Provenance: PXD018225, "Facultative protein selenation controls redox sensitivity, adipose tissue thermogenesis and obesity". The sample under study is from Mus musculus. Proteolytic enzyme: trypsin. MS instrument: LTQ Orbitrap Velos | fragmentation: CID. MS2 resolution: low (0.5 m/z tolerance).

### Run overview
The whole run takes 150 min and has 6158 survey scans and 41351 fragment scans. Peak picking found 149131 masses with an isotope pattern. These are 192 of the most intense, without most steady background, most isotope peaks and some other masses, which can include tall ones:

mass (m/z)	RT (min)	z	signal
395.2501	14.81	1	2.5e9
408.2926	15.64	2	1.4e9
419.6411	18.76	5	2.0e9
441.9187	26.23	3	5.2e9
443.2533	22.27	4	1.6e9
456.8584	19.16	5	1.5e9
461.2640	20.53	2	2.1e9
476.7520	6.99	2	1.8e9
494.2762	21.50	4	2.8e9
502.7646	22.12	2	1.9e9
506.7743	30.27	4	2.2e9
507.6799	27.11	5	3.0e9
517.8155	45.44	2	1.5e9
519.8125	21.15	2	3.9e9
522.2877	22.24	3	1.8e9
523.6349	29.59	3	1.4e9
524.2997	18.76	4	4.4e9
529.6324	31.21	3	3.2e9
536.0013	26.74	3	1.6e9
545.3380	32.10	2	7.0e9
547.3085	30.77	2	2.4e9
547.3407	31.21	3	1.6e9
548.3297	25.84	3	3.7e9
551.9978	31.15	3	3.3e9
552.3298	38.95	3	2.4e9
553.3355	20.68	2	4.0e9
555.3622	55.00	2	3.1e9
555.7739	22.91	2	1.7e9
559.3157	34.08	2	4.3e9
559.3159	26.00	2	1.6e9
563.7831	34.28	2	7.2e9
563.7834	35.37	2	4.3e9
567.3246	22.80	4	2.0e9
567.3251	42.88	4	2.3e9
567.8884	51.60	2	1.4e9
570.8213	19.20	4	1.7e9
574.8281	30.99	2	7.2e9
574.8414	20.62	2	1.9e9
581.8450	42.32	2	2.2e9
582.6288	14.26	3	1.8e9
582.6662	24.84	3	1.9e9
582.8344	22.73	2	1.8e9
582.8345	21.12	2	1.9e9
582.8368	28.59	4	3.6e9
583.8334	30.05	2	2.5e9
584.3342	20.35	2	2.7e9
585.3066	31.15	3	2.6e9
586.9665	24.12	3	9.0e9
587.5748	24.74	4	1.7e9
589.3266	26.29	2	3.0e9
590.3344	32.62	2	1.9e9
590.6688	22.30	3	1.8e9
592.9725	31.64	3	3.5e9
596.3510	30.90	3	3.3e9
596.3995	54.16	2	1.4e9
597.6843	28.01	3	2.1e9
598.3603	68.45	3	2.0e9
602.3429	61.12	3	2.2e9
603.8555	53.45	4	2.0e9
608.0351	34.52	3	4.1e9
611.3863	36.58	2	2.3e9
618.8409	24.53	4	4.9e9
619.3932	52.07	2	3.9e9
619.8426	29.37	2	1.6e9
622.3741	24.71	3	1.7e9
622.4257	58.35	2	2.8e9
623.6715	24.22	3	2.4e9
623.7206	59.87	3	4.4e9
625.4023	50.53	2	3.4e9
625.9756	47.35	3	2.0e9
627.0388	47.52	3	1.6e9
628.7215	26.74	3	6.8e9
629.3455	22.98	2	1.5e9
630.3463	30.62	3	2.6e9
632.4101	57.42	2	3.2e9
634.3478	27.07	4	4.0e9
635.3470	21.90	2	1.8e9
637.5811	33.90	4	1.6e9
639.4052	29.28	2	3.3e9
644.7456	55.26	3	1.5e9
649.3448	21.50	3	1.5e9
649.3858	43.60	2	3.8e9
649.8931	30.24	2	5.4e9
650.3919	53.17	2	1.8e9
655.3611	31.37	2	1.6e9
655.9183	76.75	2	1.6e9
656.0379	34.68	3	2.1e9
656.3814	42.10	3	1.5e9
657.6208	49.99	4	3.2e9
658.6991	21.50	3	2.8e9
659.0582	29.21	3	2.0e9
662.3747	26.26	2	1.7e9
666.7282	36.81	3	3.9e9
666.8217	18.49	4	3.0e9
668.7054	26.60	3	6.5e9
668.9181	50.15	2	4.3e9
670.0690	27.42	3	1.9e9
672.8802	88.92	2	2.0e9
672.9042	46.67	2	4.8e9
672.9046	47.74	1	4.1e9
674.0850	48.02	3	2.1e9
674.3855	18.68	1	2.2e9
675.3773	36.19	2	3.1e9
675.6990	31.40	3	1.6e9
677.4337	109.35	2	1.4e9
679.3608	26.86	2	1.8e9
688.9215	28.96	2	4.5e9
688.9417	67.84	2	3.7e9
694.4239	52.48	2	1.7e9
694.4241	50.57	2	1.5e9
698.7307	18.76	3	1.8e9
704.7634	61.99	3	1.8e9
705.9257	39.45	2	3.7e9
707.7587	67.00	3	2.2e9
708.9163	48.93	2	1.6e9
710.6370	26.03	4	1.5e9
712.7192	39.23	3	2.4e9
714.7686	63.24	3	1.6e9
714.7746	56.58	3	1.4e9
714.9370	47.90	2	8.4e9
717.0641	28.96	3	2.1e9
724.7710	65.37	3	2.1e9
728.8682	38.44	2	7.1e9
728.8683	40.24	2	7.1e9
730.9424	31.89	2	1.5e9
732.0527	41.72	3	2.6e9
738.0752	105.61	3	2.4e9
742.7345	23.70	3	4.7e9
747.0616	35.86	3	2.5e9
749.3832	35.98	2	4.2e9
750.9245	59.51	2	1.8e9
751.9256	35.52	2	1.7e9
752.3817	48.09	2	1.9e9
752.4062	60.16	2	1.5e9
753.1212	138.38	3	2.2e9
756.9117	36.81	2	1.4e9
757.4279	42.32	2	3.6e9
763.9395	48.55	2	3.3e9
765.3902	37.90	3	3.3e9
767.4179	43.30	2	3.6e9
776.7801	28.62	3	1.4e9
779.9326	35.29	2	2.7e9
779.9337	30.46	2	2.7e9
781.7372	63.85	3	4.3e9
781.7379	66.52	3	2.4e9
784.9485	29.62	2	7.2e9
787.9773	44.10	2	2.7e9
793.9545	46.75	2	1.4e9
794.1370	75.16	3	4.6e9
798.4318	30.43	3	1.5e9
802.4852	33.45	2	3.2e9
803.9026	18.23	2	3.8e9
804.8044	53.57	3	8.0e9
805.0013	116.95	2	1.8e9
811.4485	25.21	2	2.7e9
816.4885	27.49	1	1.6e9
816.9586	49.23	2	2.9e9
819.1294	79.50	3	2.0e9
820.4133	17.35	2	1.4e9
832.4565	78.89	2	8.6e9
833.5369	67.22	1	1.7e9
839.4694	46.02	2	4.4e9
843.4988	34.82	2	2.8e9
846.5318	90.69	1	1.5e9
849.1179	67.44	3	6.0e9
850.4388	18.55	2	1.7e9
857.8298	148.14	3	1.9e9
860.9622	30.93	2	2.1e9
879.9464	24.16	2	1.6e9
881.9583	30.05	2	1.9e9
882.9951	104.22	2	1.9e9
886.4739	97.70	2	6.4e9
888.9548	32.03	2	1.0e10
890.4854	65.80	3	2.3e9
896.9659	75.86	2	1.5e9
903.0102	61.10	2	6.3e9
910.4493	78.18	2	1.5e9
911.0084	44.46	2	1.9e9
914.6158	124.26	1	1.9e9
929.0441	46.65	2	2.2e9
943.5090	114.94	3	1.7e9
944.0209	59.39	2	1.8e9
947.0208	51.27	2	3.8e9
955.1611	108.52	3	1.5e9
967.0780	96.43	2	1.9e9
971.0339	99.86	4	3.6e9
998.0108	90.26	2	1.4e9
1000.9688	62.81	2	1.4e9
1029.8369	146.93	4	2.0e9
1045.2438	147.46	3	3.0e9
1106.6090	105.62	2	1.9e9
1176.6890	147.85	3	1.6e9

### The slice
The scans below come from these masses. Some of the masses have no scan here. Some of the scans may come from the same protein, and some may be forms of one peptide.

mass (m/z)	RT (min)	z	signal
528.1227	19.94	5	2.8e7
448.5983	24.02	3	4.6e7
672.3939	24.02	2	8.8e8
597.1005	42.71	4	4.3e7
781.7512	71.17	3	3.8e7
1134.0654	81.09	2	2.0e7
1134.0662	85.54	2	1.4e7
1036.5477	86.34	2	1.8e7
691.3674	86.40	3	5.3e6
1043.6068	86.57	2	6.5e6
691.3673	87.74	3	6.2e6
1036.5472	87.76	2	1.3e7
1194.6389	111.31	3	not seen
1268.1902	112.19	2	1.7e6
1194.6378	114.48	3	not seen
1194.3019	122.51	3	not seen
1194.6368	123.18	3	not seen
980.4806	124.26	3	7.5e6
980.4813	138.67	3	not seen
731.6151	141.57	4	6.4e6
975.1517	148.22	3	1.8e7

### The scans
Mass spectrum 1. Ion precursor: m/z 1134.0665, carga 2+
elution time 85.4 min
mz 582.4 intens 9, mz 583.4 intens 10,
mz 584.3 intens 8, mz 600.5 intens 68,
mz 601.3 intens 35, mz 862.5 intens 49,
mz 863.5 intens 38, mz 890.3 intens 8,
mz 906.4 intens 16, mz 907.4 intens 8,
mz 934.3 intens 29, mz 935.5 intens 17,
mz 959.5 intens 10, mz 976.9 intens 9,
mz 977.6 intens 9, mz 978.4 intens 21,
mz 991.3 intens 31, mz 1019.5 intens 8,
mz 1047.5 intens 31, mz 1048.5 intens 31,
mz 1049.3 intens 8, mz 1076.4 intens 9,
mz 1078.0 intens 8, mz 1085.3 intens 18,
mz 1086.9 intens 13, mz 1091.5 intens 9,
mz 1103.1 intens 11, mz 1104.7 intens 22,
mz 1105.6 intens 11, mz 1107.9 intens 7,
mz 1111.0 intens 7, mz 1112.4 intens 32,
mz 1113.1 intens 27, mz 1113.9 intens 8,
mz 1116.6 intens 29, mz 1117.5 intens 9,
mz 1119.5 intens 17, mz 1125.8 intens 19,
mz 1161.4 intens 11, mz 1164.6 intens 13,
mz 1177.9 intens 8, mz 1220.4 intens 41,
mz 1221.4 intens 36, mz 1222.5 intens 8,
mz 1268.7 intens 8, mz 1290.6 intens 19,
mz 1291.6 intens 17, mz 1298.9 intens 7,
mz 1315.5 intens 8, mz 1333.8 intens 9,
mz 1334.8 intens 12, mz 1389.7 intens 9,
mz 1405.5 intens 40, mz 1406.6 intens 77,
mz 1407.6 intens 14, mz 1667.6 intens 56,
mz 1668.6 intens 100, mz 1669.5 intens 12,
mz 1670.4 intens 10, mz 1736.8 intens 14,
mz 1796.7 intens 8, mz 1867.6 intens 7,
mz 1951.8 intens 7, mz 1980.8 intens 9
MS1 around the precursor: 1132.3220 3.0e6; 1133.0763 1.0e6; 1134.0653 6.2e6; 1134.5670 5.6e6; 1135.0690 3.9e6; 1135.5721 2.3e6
Matched peaks: 582.4: y10++ or y5-H2O | 583.4: y5-NH3 | 600.5: y5 | 601.3: y5 13C | 862.5: y7 | 906.4: a7 | 934.3: b7 | 935.5: b7 13C | 959.5: y8-H2O | 977.6: y8 | 1019.5: a8 | 1047.5: b8 | 1104.7: b9 | 1105.6: b9 13C | 1161.4: b10 | 1220.4: y11 | 1221.4: y11 13C | 1290.6: b11 | 1291.6: b11 13C | 1315.5: y12-H2O | 1333.8: y12 | 1405.5: b12 | 1667.6: b14 | 1736.8: y16-NH3
Peptide: [TMT6plex]-S[Dehydrated]TNGDTFLGGEDFDQALLR
Chance of being right: 10%
Other possibilities: [TMT6plex]-STNGD[Dehydrated]TFLGGEDFDQALLR, 10%; [TMT6plex]-ST[Dehydrated]NGDTFLGGEDFDQALLR, 10%; [TMT6plex]-STNGDT[Dehydrated]FLGGEDFDQALLR, 5%
Too few site-determining ions to place the modification firmly.
Protein: Stress-70 protein, mitochondrial (Hspa9, P38647), if the peptide is right

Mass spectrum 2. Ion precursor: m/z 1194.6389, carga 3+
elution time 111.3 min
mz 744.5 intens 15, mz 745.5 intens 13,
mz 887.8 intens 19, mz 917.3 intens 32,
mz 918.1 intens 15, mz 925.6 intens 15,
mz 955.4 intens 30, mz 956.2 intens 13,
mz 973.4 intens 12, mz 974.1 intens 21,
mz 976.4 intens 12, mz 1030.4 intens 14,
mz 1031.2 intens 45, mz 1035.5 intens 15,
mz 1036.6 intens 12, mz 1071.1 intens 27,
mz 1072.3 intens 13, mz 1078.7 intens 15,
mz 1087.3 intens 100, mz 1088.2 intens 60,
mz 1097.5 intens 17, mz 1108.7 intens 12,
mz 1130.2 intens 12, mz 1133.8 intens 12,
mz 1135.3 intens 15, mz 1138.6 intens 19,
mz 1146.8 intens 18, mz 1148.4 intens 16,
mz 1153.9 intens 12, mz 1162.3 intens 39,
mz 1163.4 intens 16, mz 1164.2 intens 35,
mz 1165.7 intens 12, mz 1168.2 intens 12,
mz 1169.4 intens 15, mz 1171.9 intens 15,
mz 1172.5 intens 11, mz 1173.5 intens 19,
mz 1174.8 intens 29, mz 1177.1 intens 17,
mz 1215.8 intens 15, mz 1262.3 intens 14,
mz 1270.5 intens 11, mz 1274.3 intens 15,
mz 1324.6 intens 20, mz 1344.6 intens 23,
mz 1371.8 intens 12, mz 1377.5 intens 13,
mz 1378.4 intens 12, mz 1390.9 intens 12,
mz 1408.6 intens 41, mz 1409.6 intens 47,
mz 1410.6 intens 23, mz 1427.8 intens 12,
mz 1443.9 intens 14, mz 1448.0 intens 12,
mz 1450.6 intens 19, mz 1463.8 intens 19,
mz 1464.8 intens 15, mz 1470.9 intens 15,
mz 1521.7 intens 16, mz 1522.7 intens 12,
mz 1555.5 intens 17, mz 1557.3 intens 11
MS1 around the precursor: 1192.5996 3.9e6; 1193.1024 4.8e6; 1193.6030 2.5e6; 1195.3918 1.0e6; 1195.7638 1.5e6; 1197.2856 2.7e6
Matched peaks: 917.3: b12++ | 1035.5: y8 | 1036.6: y8 13C | 1087.3: b15++ | 1215.8: b6 | 1324.6: b19++ | 1408.6: y11 | 1470.9: b9-H2O | 1521.7: y12 | 1522.7: y12 13C
Peptide: [TMT6plex]-AK[TMT6plex]C[Nethylmaleimide]ELSSSVQTDINLPYLTMDASGPK[TMT6plex] with an M+1 precursor
Chance of being right: 45%
Protein: Stress-70 protein, mitochondrial (Hspa9, P38647), if the peptide is right

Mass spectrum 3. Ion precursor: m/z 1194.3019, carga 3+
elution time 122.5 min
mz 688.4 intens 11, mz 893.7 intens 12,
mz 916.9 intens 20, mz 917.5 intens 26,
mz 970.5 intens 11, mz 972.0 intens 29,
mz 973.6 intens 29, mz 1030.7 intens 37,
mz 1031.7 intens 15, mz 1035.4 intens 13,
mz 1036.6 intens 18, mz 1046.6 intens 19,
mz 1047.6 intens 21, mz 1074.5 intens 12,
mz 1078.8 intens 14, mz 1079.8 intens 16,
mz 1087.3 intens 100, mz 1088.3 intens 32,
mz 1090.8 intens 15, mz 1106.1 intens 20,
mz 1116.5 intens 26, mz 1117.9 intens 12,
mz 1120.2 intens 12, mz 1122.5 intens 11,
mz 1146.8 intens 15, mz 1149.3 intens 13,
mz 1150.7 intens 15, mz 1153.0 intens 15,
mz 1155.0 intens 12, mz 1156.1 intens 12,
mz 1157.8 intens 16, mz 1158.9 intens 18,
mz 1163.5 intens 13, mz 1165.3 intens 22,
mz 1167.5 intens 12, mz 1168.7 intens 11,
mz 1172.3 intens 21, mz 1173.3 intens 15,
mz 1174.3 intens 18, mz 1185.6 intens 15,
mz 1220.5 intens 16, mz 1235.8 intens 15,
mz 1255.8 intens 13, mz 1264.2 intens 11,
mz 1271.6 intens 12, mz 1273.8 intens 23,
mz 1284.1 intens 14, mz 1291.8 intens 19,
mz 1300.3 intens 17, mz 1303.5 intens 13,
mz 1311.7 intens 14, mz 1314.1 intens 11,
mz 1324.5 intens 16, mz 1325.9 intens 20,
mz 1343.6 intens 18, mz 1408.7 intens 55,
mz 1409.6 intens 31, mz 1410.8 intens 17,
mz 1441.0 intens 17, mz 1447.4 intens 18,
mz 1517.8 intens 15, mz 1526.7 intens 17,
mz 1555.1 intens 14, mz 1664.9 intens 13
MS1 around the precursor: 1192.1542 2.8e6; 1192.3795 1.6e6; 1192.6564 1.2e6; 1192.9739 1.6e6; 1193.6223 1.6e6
Matched peaks: 688.4: y5 | 973.6: b13++ | 1030.7: b14++ | 1035.4: y8 | 1087.3: b15++ | 1273.8: b18++ | 1284.1: y22++ | 1311.7: y10 | 1324.5: b19++ | 1408.7: y11 | 1409.6: y11 13C | 1447.4: b21++ | 1555.1: b24++
Peptide: [TMT6plex]-AK[TMT6plex]C[Nethylmaleimide]ELSSSVQTDINLPYLTMDASGPK[TMT6plex]
Chance of being right: 90%
Protein: Stress-70 protein, mitochondrial (Hspa9, P38647)

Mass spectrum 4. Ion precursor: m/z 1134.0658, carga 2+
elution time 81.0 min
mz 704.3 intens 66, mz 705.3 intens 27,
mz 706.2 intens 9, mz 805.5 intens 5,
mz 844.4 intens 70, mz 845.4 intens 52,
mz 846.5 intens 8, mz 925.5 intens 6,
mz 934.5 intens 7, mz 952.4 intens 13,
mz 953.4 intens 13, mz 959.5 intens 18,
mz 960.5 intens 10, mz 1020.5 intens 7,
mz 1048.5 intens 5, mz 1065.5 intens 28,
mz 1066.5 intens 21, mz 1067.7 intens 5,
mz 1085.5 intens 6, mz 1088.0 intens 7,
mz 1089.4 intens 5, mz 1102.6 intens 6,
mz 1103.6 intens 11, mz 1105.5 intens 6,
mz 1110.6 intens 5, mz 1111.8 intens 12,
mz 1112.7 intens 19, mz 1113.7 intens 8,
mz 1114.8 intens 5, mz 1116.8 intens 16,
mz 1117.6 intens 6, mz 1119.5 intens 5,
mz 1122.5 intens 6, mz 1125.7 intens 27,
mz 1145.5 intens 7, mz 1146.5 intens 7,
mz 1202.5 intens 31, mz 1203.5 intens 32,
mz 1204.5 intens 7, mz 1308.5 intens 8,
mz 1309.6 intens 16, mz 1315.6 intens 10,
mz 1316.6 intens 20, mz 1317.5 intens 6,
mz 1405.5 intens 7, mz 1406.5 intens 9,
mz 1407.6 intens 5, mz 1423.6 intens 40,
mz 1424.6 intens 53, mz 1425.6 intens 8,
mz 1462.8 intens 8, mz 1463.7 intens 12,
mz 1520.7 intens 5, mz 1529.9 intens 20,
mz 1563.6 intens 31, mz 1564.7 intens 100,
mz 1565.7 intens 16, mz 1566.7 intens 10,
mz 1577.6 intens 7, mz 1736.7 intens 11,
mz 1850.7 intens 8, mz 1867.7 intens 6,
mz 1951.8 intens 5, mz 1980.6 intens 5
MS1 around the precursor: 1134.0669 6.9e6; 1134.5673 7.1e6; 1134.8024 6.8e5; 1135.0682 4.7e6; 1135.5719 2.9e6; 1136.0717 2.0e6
Matched peaks: 704.3: b5 | 705.3: b5 13C | 805.5: b6 | 844.4: y7 | 925.5: y17++ | 934.5: b7-H2O | 952.4: b7 | 959.5: y8 | 960.5: y8 13C | 1048.5: b8-NH3 | 1065.5: b8 | 1066.5: b8 13C | 1105.5: b9-NH3 | 1122.5: b9 | 1145.5: y10 | 1202.5: y11 | 1308.5: b11 | 1315.6: y12 | 1405.5: b12-H2O | 1406.5: b12-NH3 | 1407.6: b12-NH3 13C | 1423.6: b12 | 1462.8: y13 | 1563.6: y14
Peptide: [TMT6plex]-STNGDTFLGGEDFD[Dehydrated]QALLR
Chance of being right: 35%
Protein: Stress-70 protein, mitochondrial (Hspa9, P38647), if the peptide is right

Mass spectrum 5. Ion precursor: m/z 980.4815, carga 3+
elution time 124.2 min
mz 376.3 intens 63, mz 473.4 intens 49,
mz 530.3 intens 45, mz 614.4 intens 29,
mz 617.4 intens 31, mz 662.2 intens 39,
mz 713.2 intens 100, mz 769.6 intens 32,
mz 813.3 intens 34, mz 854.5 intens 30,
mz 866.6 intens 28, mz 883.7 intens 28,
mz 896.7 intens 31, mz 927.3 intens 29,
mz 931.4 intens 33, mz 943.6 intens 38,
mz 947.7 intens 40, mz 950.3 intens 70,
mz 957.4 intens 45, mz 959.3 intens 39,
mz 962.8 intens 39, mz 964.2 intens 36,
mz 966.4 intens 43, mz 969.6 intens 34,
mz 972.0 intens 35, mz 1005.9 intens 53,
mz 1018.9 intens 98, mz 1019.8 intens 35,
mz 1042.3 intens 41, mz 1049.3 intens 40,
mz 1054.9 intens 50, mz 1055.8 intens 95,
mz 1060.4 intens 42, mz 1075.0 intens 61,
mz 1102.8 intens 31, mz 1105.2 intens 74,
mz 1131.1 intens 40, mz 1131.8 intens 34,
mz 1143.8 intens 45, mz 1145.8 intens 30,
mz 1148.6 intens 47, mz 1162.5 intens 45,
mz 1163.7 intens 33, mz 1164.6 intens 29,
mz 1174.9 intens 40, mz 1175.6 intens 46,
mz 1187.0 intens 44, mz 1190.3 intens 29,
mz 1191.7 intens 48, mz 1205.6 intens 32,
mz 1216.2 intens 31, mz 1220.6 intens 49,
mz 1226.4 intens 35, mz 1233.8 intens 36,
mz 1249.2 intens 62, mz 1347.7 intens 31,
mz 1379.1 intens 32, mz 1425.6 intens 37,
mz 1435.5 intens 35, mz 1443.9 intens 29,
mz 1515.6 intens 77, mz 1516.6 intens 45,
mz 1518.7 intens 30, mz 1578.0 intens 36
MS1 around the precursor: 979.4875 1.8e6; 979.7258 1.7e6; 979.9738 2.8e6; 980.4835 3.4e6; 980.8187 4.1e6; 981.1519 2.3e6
Matched peaks: 376.3: y1 | 473.4: y2 | 530.3: y3 | 617.4: y4 | 769.6: y12++ | 813.3: b7-H2O | 959.3: b8 | 1054.9: y17++ | 1060.4: b9 | 1162.5: b20++ | 1164.6: y9 | 1191.7: y20++ | 1205.6: b21++ | 1515.6: b13 | 1516.6: b13 13C
Peptide: C[Nethylmaleimide]ELSSSVQTDINLPYLTM[Oxidation]DASGPK[TMT6plex]
Chance of being right: 98%
Protein: Stress-70 protein, mitochondrial (Hspa9, P38647)

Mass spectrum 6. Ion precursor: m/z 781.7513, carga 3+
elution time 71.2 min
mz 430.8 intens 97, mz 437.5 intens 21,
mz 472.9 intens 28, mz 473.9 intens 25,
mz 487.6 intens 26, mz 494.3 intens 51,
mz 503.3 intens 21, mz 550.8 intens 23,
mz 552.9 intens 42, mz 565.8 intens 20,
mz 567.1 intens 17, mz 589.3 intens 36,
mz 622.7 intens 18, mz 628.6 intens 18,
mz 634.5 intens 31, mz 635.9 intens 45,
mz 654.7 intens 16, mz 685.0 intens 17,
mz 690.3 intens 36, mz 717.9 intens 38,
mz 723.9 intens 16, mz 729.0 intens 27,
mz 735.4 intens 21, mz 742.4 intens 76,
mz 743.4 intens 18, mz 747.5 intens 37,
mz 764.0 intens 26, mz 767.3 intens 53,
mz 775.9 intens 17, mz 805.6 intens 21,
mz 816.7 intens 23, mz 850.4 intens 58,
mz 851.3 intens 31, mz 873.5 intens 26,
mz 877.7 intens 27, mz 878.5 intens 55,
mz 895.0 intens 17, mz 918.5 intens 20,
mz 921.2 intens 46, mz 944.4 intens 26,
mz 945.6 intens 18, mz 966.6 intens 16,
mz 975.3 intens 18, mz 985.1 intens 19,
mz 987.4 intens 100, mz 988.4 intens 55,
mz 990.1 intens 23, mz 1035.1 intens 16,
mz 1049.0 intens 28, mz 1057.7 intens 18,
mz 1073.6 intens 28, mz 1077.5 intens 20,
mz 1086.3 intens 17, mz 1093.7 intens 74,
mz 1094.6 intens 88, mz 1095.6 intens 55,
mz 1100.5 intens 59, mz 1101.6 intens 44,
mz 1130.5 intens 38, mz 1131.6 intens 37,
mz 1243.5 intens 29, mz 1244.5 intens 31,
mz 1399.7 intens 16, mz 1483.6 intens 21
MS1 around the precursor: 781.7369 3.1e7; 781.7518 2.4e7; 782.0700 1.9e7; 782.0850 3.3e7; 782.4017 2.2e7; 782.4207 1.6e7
Matched peaks: 472.9: b7++ | 494.3: y6++ | 550.8: y7++ | 565.8: b9++ | 635.9: y9++ | 735.4: y4 | 742.4: b5 | 743.4: b5 13C | 747.5: b12++ | 775.9: parent-H2O+++ | 850.4: y5 | 851.3: y5 13C | 873.5: b6 | 944.4: b7 | 987.4: y6 | 988.4: y6 13C | 1073.6: b8 | 1100.5: y7 | 1101.6: y7 13C | 1130.5: b9 | 1243.5: b10 | 1399.7: y10
Peptide: [TMT6plex]-VEAVNMAEGIIHDTET[Formyl]K[TMT6plex]
Chance of being right: 70%
Other possibilities: [TMT6plex]-VEAVNMAEGIIHDT[Formyl]ETK[TMT6plex], 15%
Too few site-determining ions to place the modification firmly.
Protein: Stress-70 protein, mitochondrial (Hspa9, P38647)

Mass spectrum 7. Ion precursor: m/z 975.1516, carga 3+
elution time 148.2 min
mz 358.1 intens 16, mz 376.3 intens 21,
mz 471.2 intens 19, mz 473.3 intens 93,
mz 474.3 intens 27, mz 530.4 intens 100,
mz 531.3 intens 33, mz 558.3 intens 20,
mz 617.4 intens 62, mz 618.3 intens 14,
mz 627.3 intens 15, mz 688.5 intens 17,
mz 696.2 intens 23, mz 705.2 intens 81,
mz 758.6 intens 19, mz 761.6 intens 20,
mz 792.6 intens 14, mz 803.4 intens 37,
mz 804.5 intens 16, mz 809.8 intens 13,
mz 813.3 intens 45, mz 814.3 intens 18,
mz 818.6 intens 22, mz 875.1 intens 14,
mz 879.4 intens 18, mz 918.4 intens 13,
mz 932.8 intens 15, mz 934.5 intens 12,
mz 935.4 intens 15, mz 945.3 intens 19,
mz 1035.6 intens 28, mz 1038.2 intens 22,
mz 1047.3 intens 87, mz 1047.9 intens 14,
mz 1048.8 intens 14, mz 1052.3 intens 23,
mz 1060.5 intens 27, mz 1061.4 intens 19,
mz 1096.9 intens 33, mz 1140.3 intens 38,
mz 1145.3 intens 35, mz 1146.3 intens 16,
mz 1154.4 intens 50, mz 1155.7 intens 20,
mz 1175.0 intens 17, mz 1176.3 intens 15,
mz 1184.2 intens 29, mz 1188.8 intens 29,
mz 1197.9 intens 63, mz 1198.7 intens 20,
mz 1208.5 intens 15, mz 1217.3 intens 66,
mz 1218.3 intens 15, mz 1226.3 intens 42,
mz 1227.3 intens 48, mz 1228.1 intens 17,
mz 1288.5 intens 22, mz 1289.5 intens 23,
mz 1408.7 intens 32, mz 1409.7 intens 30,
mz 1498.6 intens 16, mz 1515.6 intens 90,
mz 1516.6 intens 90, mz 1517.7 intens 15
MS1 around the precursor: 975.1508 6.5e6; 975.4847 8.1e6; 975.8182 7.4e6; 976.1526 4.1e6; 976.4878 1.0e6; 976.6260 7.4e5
Relative to scan 5, this peptide measures about 15.99 Da lighter. The peaks in common include scan 5's b9, b13, y1, y2, y3 and y4. Shifted by that mass, divided by the ion's charge: that scan's b20++ to 1154.4, b21++ to 1197.9, y12++ to 761.6, y17++ to 1047.3.
Matched peaks: 358.1: b2 | 376.3: y1 | 471.2: b3 | 473.3: y2 | 474.3: y2 13C | 530.4: y3 | 531.3: y3 13C | 558.3: b4 | 617.4: y4 | 618.3: y4 13C | 627.3: b5-H2O | 688.5: y5 | 705.2: y11++ | 758.6: b13++ | 761.6: y12++ | 803.4: y6 | 804.5: y6 13C | 813.3: b7-H2O | 814.3: b7-H2O 13C | 818.6: y13++ | 875.1: y14++ | 879.4: b15-H2O++ | 932.8: y15++ | 934.5: y7 | 945.3: b16++ | 1035.6: y8 | 1038.2: y17-H2O++ | 1047.3: y17++ | 1060.5: b9 | 1061.4: b9 13C | 1096.9: y18++ | 1140.3: y19++ | 1145.3: b20-H2O++ | 1154.4: b20++ | 1188.8: b21-H2O++ | 1197.9: b21++ | 1217.3: b22-H2O++ | 1226.3: b22++ | 1227.3: y21++ | 1288.5: b11 | 1408.7: y11 | 1409.7: y11 13C | 1515.6: b13 | 1516.6: b13 13C
Peptide: C[Nethylmaleimide]ELSSSVQTDINLPYLTMDASGPK[TMT6plex]
Chance of being right: 99%
Protein: Stress-70 protein, mitochondrial (Hspa9, P38647)

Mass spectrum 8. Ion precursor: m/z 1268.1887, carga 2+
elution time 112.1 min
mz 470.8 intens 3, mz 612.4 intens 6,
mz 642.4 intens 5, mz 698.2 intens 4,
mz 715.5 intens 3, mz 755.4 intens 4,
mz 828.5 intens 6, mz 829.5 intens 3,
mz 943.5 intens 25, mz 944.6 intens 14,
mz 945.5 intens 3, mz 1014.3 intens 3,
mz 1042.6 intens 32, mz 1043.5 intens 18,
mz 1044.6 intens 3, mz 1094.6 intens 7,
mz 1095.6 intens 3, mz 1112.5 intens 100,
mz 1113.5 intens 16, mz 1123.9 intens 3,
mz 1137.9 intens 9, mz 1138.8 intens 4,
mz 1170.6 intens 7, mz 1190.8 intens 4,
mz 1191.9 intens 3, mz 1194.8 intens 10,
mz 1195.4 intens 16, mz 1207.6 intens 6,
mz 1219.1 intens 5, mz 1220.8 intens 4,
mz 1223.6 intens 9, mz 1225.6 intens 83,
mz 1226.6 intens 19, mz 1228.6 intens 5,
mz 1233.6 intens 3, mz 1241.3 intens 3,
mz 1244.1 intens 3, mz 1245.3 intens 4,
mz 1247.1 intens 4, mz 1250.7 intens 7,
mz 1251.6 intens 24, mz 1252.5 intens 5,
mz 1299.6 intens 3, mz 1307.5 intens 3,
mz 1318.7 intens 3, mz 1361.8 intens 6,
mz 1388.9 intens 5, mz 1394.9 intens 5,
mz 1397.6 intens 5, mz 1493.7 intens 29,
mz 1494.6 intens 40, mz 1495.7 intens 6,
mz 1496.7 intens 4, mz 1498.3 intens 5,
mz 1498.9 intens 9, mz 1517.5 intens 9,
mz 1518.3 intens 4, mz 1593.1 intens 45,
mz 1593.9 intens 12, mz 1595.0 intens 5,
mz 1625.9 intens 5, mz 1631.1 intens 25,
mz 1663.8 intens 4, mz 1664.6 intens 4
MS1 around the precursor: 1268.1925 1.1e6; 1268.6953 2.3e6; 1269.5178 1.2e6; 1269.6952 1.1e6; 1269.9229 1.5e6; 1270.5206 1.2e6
Matched peaks: 715.5: b4 | 828.5: b5 | 829.5: b5 13C | 943.5: b6 | 944.6: b6 13C | 1042.6: b7 | 1043.5: b7 13C | 1225.6: y9-NH3 | 1226.6: y9-NH3 13C | 1299.6: y10 | 1493.7: y12
Peptide: [TMT6plex]-IMQLLDVPPGEESGGYMIK[TMT6plex]
Chance of being right: 90%
Protein: Phenylalanine--tRNA ligase beta subunit (Farsb, Q9WUA2)

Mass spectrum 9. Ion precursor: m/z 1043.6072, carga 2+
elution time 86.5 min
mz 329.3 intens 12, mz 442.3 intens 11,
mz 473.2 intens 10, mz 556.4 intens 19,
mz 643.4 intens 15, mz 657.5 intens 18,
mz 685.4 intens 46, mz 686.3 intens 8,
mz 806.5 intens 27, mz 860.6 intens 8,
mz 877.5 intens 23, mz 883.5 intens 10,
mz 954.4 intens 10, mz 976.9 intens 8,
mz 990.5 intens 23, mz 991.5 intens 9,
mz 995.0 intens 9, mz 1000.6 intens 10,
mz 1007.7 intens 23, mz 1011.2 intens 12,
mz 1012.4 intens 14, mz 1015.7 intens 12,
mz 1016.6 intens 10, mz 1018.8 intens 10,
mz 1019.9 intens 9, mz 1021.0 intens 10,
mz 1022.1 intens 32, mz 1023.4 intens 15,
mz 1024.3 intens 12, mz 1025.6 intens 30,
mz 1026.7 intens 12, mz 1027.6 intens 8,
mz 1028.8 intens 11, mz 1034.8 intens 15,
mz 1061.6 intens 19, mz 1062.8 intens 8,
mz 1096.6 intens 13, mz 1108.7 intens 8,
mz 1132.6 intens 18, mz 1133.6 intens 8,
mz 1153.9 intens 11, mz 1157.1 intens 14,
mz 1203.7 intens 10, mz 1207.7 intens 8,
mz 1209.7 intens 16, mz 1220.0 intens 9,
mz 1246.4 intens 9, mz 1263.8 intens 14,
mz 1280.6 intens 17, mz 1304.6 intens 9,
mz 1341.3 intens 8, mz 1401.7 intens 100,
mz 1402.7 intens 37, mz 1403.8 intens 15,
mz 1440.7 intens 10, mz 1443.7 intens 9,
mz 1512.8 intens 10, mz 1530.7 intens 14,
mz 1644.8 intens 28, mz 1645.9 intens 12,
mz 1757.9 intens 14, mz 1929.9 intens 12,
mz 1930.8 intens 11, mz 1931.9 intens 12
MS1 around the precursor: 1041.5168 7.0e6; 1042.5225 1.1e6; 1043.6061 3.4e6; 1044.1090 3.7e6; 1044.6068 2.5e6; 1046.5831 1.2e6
Matched peaks: 329.3: b1 | 442.3: b2 | 473.2: y2 | 556.4: b3 | 643.4: y4 | 685.4: b4 | 686.3: b4 13C | 806.5: y5 | 877.5: y6 | 883.5: b6 | 954.4: b7 | 990.5: y7 | 991.5: y7 13C | 1025.6: b8 | 1026.7: b8 13C | 1034.8: parent-H2O++ | 1061.6: y8 | 1096.6: b9 | 1132.6: y9 | 1133.6: y9 13C | 1203.7: y10 | 1209.7: b10 | 1280.6: b11 | 1304.6: y11 | 1401.7: y12 | 1402.7: y12 13C | 1443.7: b12 | 1512.8: y13-H2O | 1530.7: y13 | 1644.8: y14 | 1645.9: y14 13C | 1757.9: y15
Peptide: [TMT6plex]-VINEPTAAALAYGLD[Dehydrated]K[TMT6plex]
Chance of being right: 90%
Protein: Stress-70 protein, mitochondrial (Hspa9, P38647)

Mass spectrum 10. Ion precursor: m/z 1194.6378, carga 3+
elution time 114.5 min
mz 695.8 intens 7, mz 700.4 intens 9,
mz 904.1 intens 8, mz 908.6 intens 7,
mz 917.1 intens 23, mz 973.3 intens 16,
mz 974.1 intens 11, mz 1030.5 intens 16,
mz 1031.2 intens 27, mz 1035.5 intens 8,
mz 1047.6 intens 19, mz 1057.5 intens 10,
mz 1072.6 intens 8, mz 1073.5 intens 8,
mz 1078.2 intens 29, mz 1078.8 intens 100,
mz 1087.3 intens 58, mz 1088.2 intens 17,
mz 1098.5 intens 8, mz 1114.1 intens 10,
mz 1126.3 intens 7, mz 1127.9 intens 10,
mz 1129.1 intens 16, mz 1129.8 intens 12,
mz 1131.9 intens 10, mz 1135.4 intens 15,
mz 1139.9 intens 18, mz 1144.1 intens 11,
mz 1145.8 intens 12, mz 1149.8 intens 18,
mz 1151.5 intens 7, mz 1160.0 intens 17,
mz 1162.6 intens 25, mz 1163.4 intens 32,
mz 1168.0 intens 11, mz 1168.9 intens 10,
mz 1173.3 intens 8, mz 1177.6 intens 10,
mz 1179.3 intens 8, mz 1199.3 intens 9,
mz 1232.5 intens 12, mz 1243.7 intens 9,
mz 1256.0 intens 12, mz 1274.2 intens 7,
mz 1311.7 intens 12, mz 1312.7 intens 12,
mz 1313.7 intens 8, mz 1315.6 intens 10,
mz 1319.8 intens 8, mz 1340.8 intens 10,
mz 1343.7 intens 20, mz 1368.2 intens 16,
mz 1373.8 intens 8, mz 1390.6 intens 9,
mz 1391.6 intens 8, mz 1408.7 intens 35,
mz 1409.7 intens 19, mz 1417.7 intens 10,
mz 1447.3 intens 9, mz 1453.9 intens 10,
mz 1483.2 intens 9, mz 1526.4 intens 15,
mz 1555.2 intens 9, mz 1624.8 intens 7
Matched peaks: 917.1: b12++ | 1030.5: b14++ | 1035.5: y8 | 1078.2: b15-H2O++ | 1087.3: b15++ | 1274.2: b18++ | 1311.7: y10 | 1312.7: y10 13C | 1408.7: y11 | 1409.7: y11 13C | 1447.3: b21++ | 1483.2: b22++ | 1526.4: b23++ | 1555.2: b24++
Peptide: [TMT6plex]-AK[TMT6plex]C[Nethylmaleimide]ELSSSVQTDINLPYLTMDASGPK[TMT6plex] with an M+1 precursor
Chance of being right: 85%
Protein: Stress-70 protein, mitochondrial (Hspa9, P38647)

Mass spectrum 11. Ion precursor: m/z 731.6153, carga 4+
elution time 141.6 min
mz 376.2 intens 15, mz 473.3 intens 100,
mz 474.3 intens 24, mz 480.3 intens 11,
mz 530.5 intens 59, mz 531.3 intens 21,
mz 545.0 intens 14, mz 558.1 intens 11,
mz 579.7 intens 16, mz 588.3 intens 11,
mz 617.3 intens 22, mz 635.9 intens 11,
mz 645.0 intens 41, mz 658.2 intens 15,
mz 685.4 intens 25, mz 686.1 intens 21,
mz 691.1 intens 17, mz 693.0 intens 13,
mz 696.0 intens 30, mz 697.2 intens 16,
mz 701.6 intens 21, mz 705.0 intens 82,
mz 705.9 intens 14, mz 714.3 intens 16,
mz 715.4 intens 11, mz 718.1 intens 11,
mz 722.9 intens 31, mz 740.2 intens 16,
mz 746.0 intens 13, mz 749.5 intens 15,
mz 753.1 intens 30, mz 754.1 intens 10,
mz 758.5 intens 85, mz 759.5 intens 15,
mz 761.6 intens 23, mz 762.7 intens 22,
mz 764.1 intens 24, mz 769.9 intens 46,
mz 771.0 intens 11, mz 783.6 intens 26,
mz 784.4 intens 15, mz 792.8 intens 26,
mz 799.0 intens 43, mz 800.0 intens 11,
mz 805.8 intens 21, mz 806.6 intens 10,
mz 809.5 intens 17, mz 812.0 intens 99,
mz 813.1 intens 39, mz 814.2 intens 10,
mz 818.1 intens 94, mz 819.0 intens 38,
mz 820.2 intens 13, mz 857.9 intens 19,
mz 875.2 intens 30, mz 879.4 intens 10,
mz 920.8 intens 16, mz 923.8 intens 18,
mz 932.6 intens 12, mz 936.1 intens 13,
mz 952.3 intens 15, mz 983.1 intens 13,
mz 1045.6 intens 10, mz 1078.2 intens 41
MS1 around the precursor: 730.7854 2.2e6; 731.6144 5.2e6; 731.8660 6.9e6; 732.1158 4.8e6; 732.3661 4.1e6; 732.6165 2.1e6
The same neutral mass as scan 7, in a different charge state, but 7 min earlier. Recurring here: that scan's y1, y2, y3, y4, y11++, y12++, y14++ and y15++.
Matched peaks: 376.2: y1 | 473.3: y2 | 474.3: y2 13C | 530.5: y3 | 531.3: y3 13C | 558.1: b4 | 617.3: y4 | 645.0: b5 or b11++ | 705.0: y11++ | 714.3: b6-H2O | 758.5: b13++ | 761.6: y12++ | 875.2: y14++ | 932.6: y15++ | 983.1: y16++
Peptide: C[Nethylmaleimide]ELSSSVQTDINLPYLTMDASGPK[TMT6plex]
Chance of being right: 99%
Protein: Stress-70 protein, mitochondrial (Hspa9, P38647)

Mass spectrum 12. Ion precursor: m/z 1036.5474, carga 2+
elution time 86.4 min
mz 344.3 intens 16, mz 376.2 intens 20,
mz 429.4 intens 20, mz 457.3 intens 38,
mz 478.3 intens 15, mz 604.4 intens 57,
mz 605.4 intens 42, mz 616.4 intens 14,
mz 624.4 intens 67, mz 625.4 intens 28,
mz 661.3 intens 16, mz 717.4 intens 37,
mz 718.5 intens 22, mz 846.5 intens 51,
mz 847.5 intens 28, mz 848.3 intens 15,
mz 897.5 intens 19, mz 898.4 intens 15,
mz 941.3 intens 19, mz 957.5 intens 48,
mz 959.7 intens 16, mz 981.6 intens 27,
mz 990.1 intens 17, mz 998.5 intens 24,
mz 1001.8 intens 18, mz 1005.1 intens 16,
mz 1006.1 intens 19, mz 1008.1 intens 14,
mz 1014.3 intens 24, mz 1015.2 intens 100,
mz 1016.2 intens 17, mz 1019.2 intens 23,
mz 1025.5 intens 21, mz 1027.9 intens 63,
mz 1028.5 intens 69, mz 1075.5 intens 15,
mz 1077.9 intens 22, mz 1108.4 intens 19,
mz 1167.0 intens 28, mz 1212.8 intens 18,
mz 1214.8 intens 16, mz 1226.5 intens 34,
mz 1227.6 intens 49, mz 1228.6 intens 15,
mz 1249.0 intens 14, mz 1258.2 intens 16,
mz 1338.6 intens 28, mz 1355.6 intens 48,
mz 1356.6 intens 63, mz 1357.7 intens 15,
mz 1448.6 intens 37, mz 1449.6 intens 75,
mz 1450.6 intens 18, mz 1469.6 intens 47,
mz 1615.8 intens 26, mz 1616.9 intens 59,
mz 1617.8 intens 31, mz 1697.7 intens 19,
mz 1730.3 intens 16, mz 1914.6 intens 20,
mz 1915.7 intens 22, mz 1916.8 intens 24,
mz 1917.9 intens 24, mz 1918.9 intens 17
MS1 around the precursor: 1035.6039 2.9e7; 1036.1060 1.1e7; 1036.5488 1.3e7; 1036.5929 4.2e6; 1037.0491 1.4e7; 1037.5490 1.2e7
Matched peaks: 344.3: b1 | 376.2: y1 | 429.4: a2 | 457.3: b2 | 604.4: b3 | 624.4: y3 | 625.4: y3 13C | 717.4: b4 | 846.5: b5 | 847.5: b5 13C | 897.5: y6 | 998.5: y7 | 1027.9: parent-H2O++ | 1226.5: y8 | 1338.6: y9-NH3 | 1355.6: y9 | 1448.6: b10 | 1615.8: y11
Peptide: [TMT6plex]-NIFIEC[Nethylmaleimide]TGTDFTK[TMT6plex]
Chance of being right: 99%
Protein: Phenylalanine--tRNA ligase beta subunit (Farsb, Q9WUA2)

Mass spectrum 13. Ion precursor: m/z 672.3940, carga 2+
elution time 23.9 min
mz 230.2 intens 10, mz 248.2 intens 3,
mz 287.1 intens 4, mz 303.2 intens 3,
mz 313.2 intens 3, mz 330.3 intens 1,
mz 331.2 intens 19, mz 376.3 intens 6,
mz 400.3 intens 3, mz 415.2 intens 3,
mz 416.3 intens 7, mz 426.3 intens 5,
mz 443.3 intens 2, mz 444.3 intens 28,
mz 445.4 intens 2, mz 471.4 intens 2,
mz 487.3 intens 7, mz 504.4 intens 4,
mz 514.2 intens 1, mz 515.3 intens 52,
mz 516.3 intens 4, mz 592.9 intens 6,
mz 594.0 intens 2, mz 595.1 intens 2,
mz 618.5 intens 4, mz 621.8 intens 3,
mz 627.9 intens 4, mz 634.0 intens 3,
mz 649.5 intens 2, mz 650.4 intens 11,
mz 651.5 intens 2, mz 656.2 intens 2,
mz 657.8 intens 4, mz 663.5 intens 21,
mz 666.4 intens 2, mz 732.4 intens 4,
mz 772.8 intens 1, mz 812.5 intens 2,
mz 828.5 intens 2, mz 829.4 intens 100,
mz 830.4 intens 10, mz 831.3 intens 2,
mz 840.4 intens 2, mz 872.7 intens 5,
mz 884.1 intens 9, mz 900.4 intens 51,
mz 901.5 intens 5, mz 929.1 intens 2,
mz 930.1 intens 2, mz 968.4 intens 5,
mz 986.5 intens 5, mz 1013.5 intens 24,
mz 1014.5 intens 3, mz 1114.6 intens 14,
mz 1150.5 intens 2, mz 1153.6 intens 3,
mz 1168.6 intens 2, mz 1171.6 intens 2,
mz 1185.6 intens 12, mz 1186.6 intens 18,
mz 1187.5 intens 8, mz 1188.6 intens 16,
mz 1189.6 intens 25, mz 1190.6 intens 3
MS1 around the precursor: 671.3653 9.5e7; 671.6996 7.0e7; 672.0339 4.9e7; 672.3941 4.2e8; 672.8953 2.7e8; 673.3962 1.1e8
Matched peaks: 303.2: a1 | 331.2: b1 | 376.3: y1 | 415.2: y4++ | 416.3: a2 | 426.3: b2-H2O | 444.3: b2 | 445.4: b2 13C | 504.4: y2 | 515.3: b3 | 516.3: b3 13C | 663.5: parent-H2O++ | 732.4: y3 | 829.4: y4 | 830.4: y4 13C | 840.4: b5 | 900.4: y5 | 901.5: y5 13C | 968.4: b6 | 1013.5: y6 | 1014.5: y6 13C
Peptide: [TMT6plex]-TIAPC[Nethylmaleimide]QK[TMT6plex]
Chance of being right: 99%
Protein: Stress-70 protein, mitochondrial (Hspa9, P38647)

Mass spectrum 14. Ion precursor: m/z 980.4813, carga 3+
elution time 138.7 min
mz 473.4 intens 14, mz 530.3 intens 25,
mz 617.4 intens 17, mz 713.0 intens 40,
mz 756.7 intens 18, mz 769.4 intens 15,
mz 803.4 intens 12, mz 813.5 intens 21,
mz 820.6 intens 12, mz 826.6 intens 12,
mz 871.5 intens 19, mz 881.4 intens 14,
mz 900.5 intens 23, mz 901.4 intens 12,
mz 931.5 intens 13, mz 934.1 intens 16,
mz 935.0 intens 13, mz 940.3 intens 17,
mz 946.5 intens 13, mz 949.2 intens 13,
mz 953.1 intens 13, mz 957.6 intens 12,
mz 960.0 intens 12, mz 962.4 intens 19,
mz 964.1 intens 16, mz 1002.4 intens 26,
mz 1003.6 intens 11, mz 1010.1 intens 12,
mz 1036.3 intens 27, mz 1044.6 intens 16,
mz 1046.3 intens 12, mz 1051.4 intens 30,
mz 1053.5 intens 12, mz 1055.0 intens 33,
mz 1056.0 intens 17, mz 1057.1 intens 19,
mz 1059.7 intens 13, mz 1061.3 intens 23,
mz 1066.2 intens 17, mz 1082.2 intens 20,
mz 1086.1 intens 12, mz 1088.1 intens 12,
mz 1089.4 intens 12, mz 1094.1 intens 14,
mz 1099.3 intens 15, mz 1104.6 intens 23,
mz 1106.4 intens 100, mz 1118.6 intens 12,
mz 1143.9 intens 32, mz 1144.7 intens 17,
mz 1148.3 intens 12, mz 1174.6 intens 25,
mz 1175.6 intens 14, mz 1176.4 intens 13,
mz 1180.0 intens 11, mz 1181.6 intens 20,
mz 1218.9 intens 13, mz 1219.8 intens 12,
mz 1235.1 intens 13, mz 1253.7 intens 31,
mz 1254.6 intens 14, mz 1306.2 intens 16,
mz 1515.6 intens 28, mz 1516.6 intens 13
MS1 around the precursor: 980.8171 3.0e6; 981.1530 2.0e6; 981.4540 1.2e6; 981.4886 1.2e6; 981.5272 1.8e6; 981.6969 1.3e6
Same precursor as scan 5, but 15 min later. A modification may sit on another residue here, which would move the fragments between the two sites. Recurring here: that scan's b13, y2, y3, y4, y12++ and y17++.
Matched peaks: 473.4: y2 | 530.3: y3 | 617.4: y4 | 713.0: y11++ | 769.4: y12++ | 803.4: y6 | 826.6: y13++ | 953.1: b16++ | 1055.0: y17++ | 1104.6: y18++ | 1148.3: y19++ | 1235.1: y21++ | 1515.6: b13 | 1516.6: b13 13C
Peptide: C[Nethylmaleimide]ELSSSVQTDINLP[Oxidation]YLTMDASGPK[TMT6plex]
Chance of being right: 65%
Other possibilities: C[Nethylmaleimide]ELSSSVQTDINLPYLTM[Oxidation]DASGPK[TMT6plex], 35%
Too few site-determining ions to place the modification firmly.
Protein: Stress-70 protein, mitochondrial (Hspa9, P38647)

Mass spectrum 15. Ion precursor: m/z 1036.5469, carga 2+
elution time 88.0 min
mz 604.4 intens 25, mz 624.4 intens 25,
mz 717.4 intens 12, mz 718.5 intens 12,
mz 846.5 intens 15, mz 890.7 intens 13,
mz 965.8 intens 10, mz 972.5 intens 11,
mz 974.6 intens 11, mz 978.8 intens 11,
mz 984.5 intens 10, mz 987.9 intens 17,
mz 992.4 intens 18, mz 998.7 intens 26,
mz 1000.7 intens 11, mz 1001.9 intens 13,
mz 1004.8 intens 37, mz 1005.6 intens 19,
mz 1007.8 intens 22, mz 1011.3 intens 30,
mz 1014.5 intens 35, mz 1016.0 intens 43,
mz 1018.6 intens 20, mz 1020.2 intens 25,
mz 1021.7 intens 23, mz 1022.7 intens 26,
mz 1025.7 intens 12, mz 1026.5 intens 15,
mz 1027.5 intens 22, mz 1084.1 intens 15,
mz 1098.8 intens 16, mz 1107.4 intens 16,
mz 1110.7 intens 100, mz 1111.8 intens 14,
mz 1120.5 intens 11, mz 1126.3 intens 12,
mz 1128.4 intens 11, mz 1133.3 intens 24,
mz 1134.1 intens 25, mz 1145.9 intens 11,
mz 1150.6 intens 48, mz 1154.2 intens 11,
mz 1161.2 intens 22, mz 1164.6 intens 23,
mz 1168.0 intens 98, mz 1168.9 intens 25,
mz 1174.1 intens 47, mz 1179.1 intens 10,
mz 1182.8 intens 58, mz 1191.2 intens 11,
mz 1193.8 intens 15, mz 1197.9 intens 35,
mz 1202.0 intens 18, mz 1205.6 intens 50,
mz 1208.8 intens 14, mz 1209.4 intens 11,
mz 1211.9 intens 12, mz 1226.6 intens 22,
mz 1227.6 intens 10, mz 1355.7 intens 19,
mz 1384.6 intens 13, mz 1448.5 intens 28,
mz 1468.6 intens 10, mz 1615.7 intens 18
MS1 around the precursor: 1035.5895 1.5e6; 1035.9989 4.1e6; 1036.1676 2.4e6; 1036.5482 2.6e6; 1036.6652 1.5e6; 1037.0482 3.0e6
The same precursor as scan 12, but 2 min later. The peaks in common include that scan's b4, b5, b10, y3, y7, y8, y9 and y11.
Matched peaks: 604.4: b3 | 624.4: y3 | 717.4: b4 | 846.5: b5 | 998.7: y7 | 1027.5: parent-H2O++ | 1226.6: y8 | 1227.6: y8 13C | 1355.7: y9 | 1448.5: b10 | 1468.6: y10 | 1615.7: y11
Peptide: [TMT6plex]-NIFIEC[Nethylmaleimide]TGTDFTK[TMT6plex]
Chance of being right: 90%
Protein: Phenylalanine--tRNA ligase beta subunit (Farsb, Q9WUA2)

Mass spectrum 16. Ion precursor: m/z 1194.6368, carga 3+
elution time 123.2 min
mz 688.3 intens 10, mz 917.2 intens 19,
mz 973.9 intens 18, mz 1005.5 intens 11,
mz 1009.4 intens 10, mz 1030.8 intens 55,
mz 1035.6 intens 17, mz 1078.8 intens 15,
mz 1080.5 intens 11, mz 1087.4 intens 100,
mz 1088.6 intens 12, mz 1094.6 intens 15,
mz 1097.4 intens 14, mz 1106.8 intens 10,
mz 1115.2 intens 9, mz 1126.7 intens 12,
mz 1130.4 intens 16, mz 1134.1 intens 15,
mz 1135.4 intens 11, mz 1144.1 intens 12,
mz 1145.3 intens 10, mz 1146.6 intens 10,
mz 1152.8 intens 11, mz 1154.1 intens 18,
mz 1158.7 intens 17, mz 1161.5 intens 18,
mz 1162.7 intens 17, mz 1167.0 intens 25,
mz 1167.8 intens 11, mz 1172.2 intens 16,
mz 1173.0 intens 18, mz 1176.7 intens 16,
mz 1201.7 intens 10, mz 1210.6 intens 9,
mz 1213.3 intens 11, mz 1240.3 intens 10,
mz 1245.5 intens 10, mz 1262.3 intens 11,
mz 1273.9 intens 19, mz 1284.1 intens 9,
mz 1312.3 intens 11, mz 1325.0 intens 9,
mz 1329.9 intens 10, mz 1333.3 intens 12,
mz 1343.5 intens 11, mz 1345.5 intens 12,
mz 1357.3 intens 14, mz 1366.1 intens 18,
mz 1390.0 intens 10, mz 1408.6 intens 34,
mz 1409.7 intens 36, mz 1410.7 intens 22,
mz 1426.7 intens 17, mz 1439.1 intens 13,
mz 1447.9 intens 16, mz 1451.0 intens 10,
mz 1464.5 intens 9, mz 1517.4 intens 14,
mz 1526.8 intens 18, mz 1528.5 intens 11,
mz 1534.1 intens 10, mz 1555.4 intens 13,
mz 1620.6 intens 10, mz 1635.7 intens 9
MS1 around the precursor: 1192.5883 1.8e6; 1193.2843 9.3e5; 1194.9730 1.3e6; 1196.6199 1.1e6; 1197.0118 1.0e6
Matched peaks: 688.3: y5 | 973.9: b13++ or y16-H2O++ | 1030.8: b14++ | 1035.6: y8 | 1087.4: b15++ | 1097.4: y18++ | 1284.1: y22++ | 1325.0: b19++ | 1408.6: y11 | 1409.7: y11 13C | 1447.9: b21++ | 1526.8: b23++ | 1555.4: b24++ | 1635.7: y13
Peptide: [TMT6plex]-AK[TMT6plex]C[Nethylmaleimide]ELSSSVQ[Deamidated]TDINLPYLTMDASGPK[TMT6plex]
Chance of being right: 40%
Other possibilities: [TMT6plex]-AK[TMT6plex]C[Nethylmaleimide]ELSSSVQTDIN[Deamidated]LPYLTMDASGPK[TMT6plex], 15%; [TMT6plex]-AK[TMT6plex]C[Nethylmaleimide]ELSSSVQTDINLPYLTMDASGPK[TMT6plex] with an M+1 precursor, 5%
Protein: Stress-70 protein, mitochondrial (Hspa9, P38647), if the peptide is right

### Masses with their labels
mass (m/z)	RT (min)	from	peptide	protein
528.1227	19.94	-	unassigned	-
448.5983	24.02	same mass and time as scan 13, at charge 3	[TMT6plex]-TIAPC[Nethylmaleimide]QK[TMT6plex]	Hspa9
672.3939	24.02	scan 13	[TMT6plex]-TIAPC[Nethylmaleimide]QK[TMT6plex]	Hspa9
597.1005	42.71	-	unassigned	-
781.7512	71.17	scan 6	[TMT6plex]-VEAVNMAEGIIHDTET[Formyl]K[TMT6plex] (site uncertain)	Hspa9
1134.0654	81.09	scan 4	[TMT6plex]-STNGDTFLGGEDFD[Dehydrated]QALLR (only a guess)	Hspa9, if the peptide is right
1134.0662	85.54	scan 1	[TMT6plex]-S[Dehydrated]TNGDTFLGGEDFDQALLR (only a guess)	Hspa9, if the peptide is right
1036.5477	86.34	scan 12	[TMT6plex]-NIFIEC[Nethylmaleimide]TGTDFTK[TMT6plex]	Farsb
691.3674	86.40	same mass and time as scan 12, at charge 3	[TMT6plex]-NIFIEC[Nethylmaleimide]TGTDFTK[TMT6plex]	Farsb
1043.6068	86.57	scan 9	[TMT6plex]-VINEPTAAALAYGLD[Dehydrated]K[TMT6plex]	Hspa9
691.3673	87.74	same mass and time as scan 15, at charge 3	[TMT6plex]-NIFIEC[Nethylmaleimide]TGTDFTK[TMT6plex]	Farsb
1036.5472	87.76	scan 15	[TMT6plex]-NIFIEC[Nethylmaleimide]TGTDFTK[TMT6plex]	Farsb
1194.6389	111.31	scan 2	[TMT6plex]-AK[TMT6plex]C[Nethylmaleimide]ELSSSVQTDINLPYLTMDASGPK[TMT6plex] with an M+1 precursor (only a guess)	Hspa9, if the peptide is right
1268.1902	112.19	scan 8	[TMT6plex]-IMQLLDVPPGEESGGYMIK[TMT6plex]	Farsb
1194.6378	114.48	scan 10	[TMT6plex]-AK[TMT6plex]C[Nethylmaleimide]ELSSSVQTDINLPYLTMDASGPK[TMT6plex] with an M+1 precursor	Hspa9
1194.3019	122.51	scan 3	[TMT6plex]-AK[TMT6plex]C[Nethylmaleimide]ELSSSVQTDINLPYLTMDASGPK[TMT6plex]	Hspa9
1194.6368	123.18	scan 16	[TMT6plex]-AK[TMT6plex]C[Nethylmaleimide]ELSSSVQ[Deamidated]TDINLPYLTMDASGPK[TMT6plex] (only a guess)	Hspa9, if the peptide is right
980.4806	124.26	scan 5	C[Nethylmaleimide]ELSSSVQTDINLPYLTM[Oxidation]DASGPK[TMT6plex]	Hspa9
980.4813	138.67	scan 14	C[Nethylmaleimide]ELSSSVQTDINLP[Oxidation]YLTMDASGPK[TMT6plex] (site uncertain)	Hspa9
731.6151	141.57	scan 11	C[Nethylmaleimide]ELSSSVQTDINLPYLTMDASGPK[TMT6plex]	Hspa9
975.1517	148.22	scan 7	C[Nethylmaleimide]ELSSSVQTDINLPYLTMDASGPK[TMT6plex]	Hspa9

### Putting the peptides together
- Scans 3, 5, 6, 7, 9, 10, 11, 13 and 14: 5 peptides of Stress-70 protein, mitochondrial (Hspa9, P38647). These scans cover residues 219-234, 315-340, 362-368 and 579-595 of its 679 residues. Scans 1, 2, 4 and 16 may belong here too.
- Scans 8, 12 and 15: 2 peptides of Phenylalanine--tRNA ligase beta subunit (Farsb, Q9WUA2). These scans cover residues 250-262 and 518-536 of its 589 residues.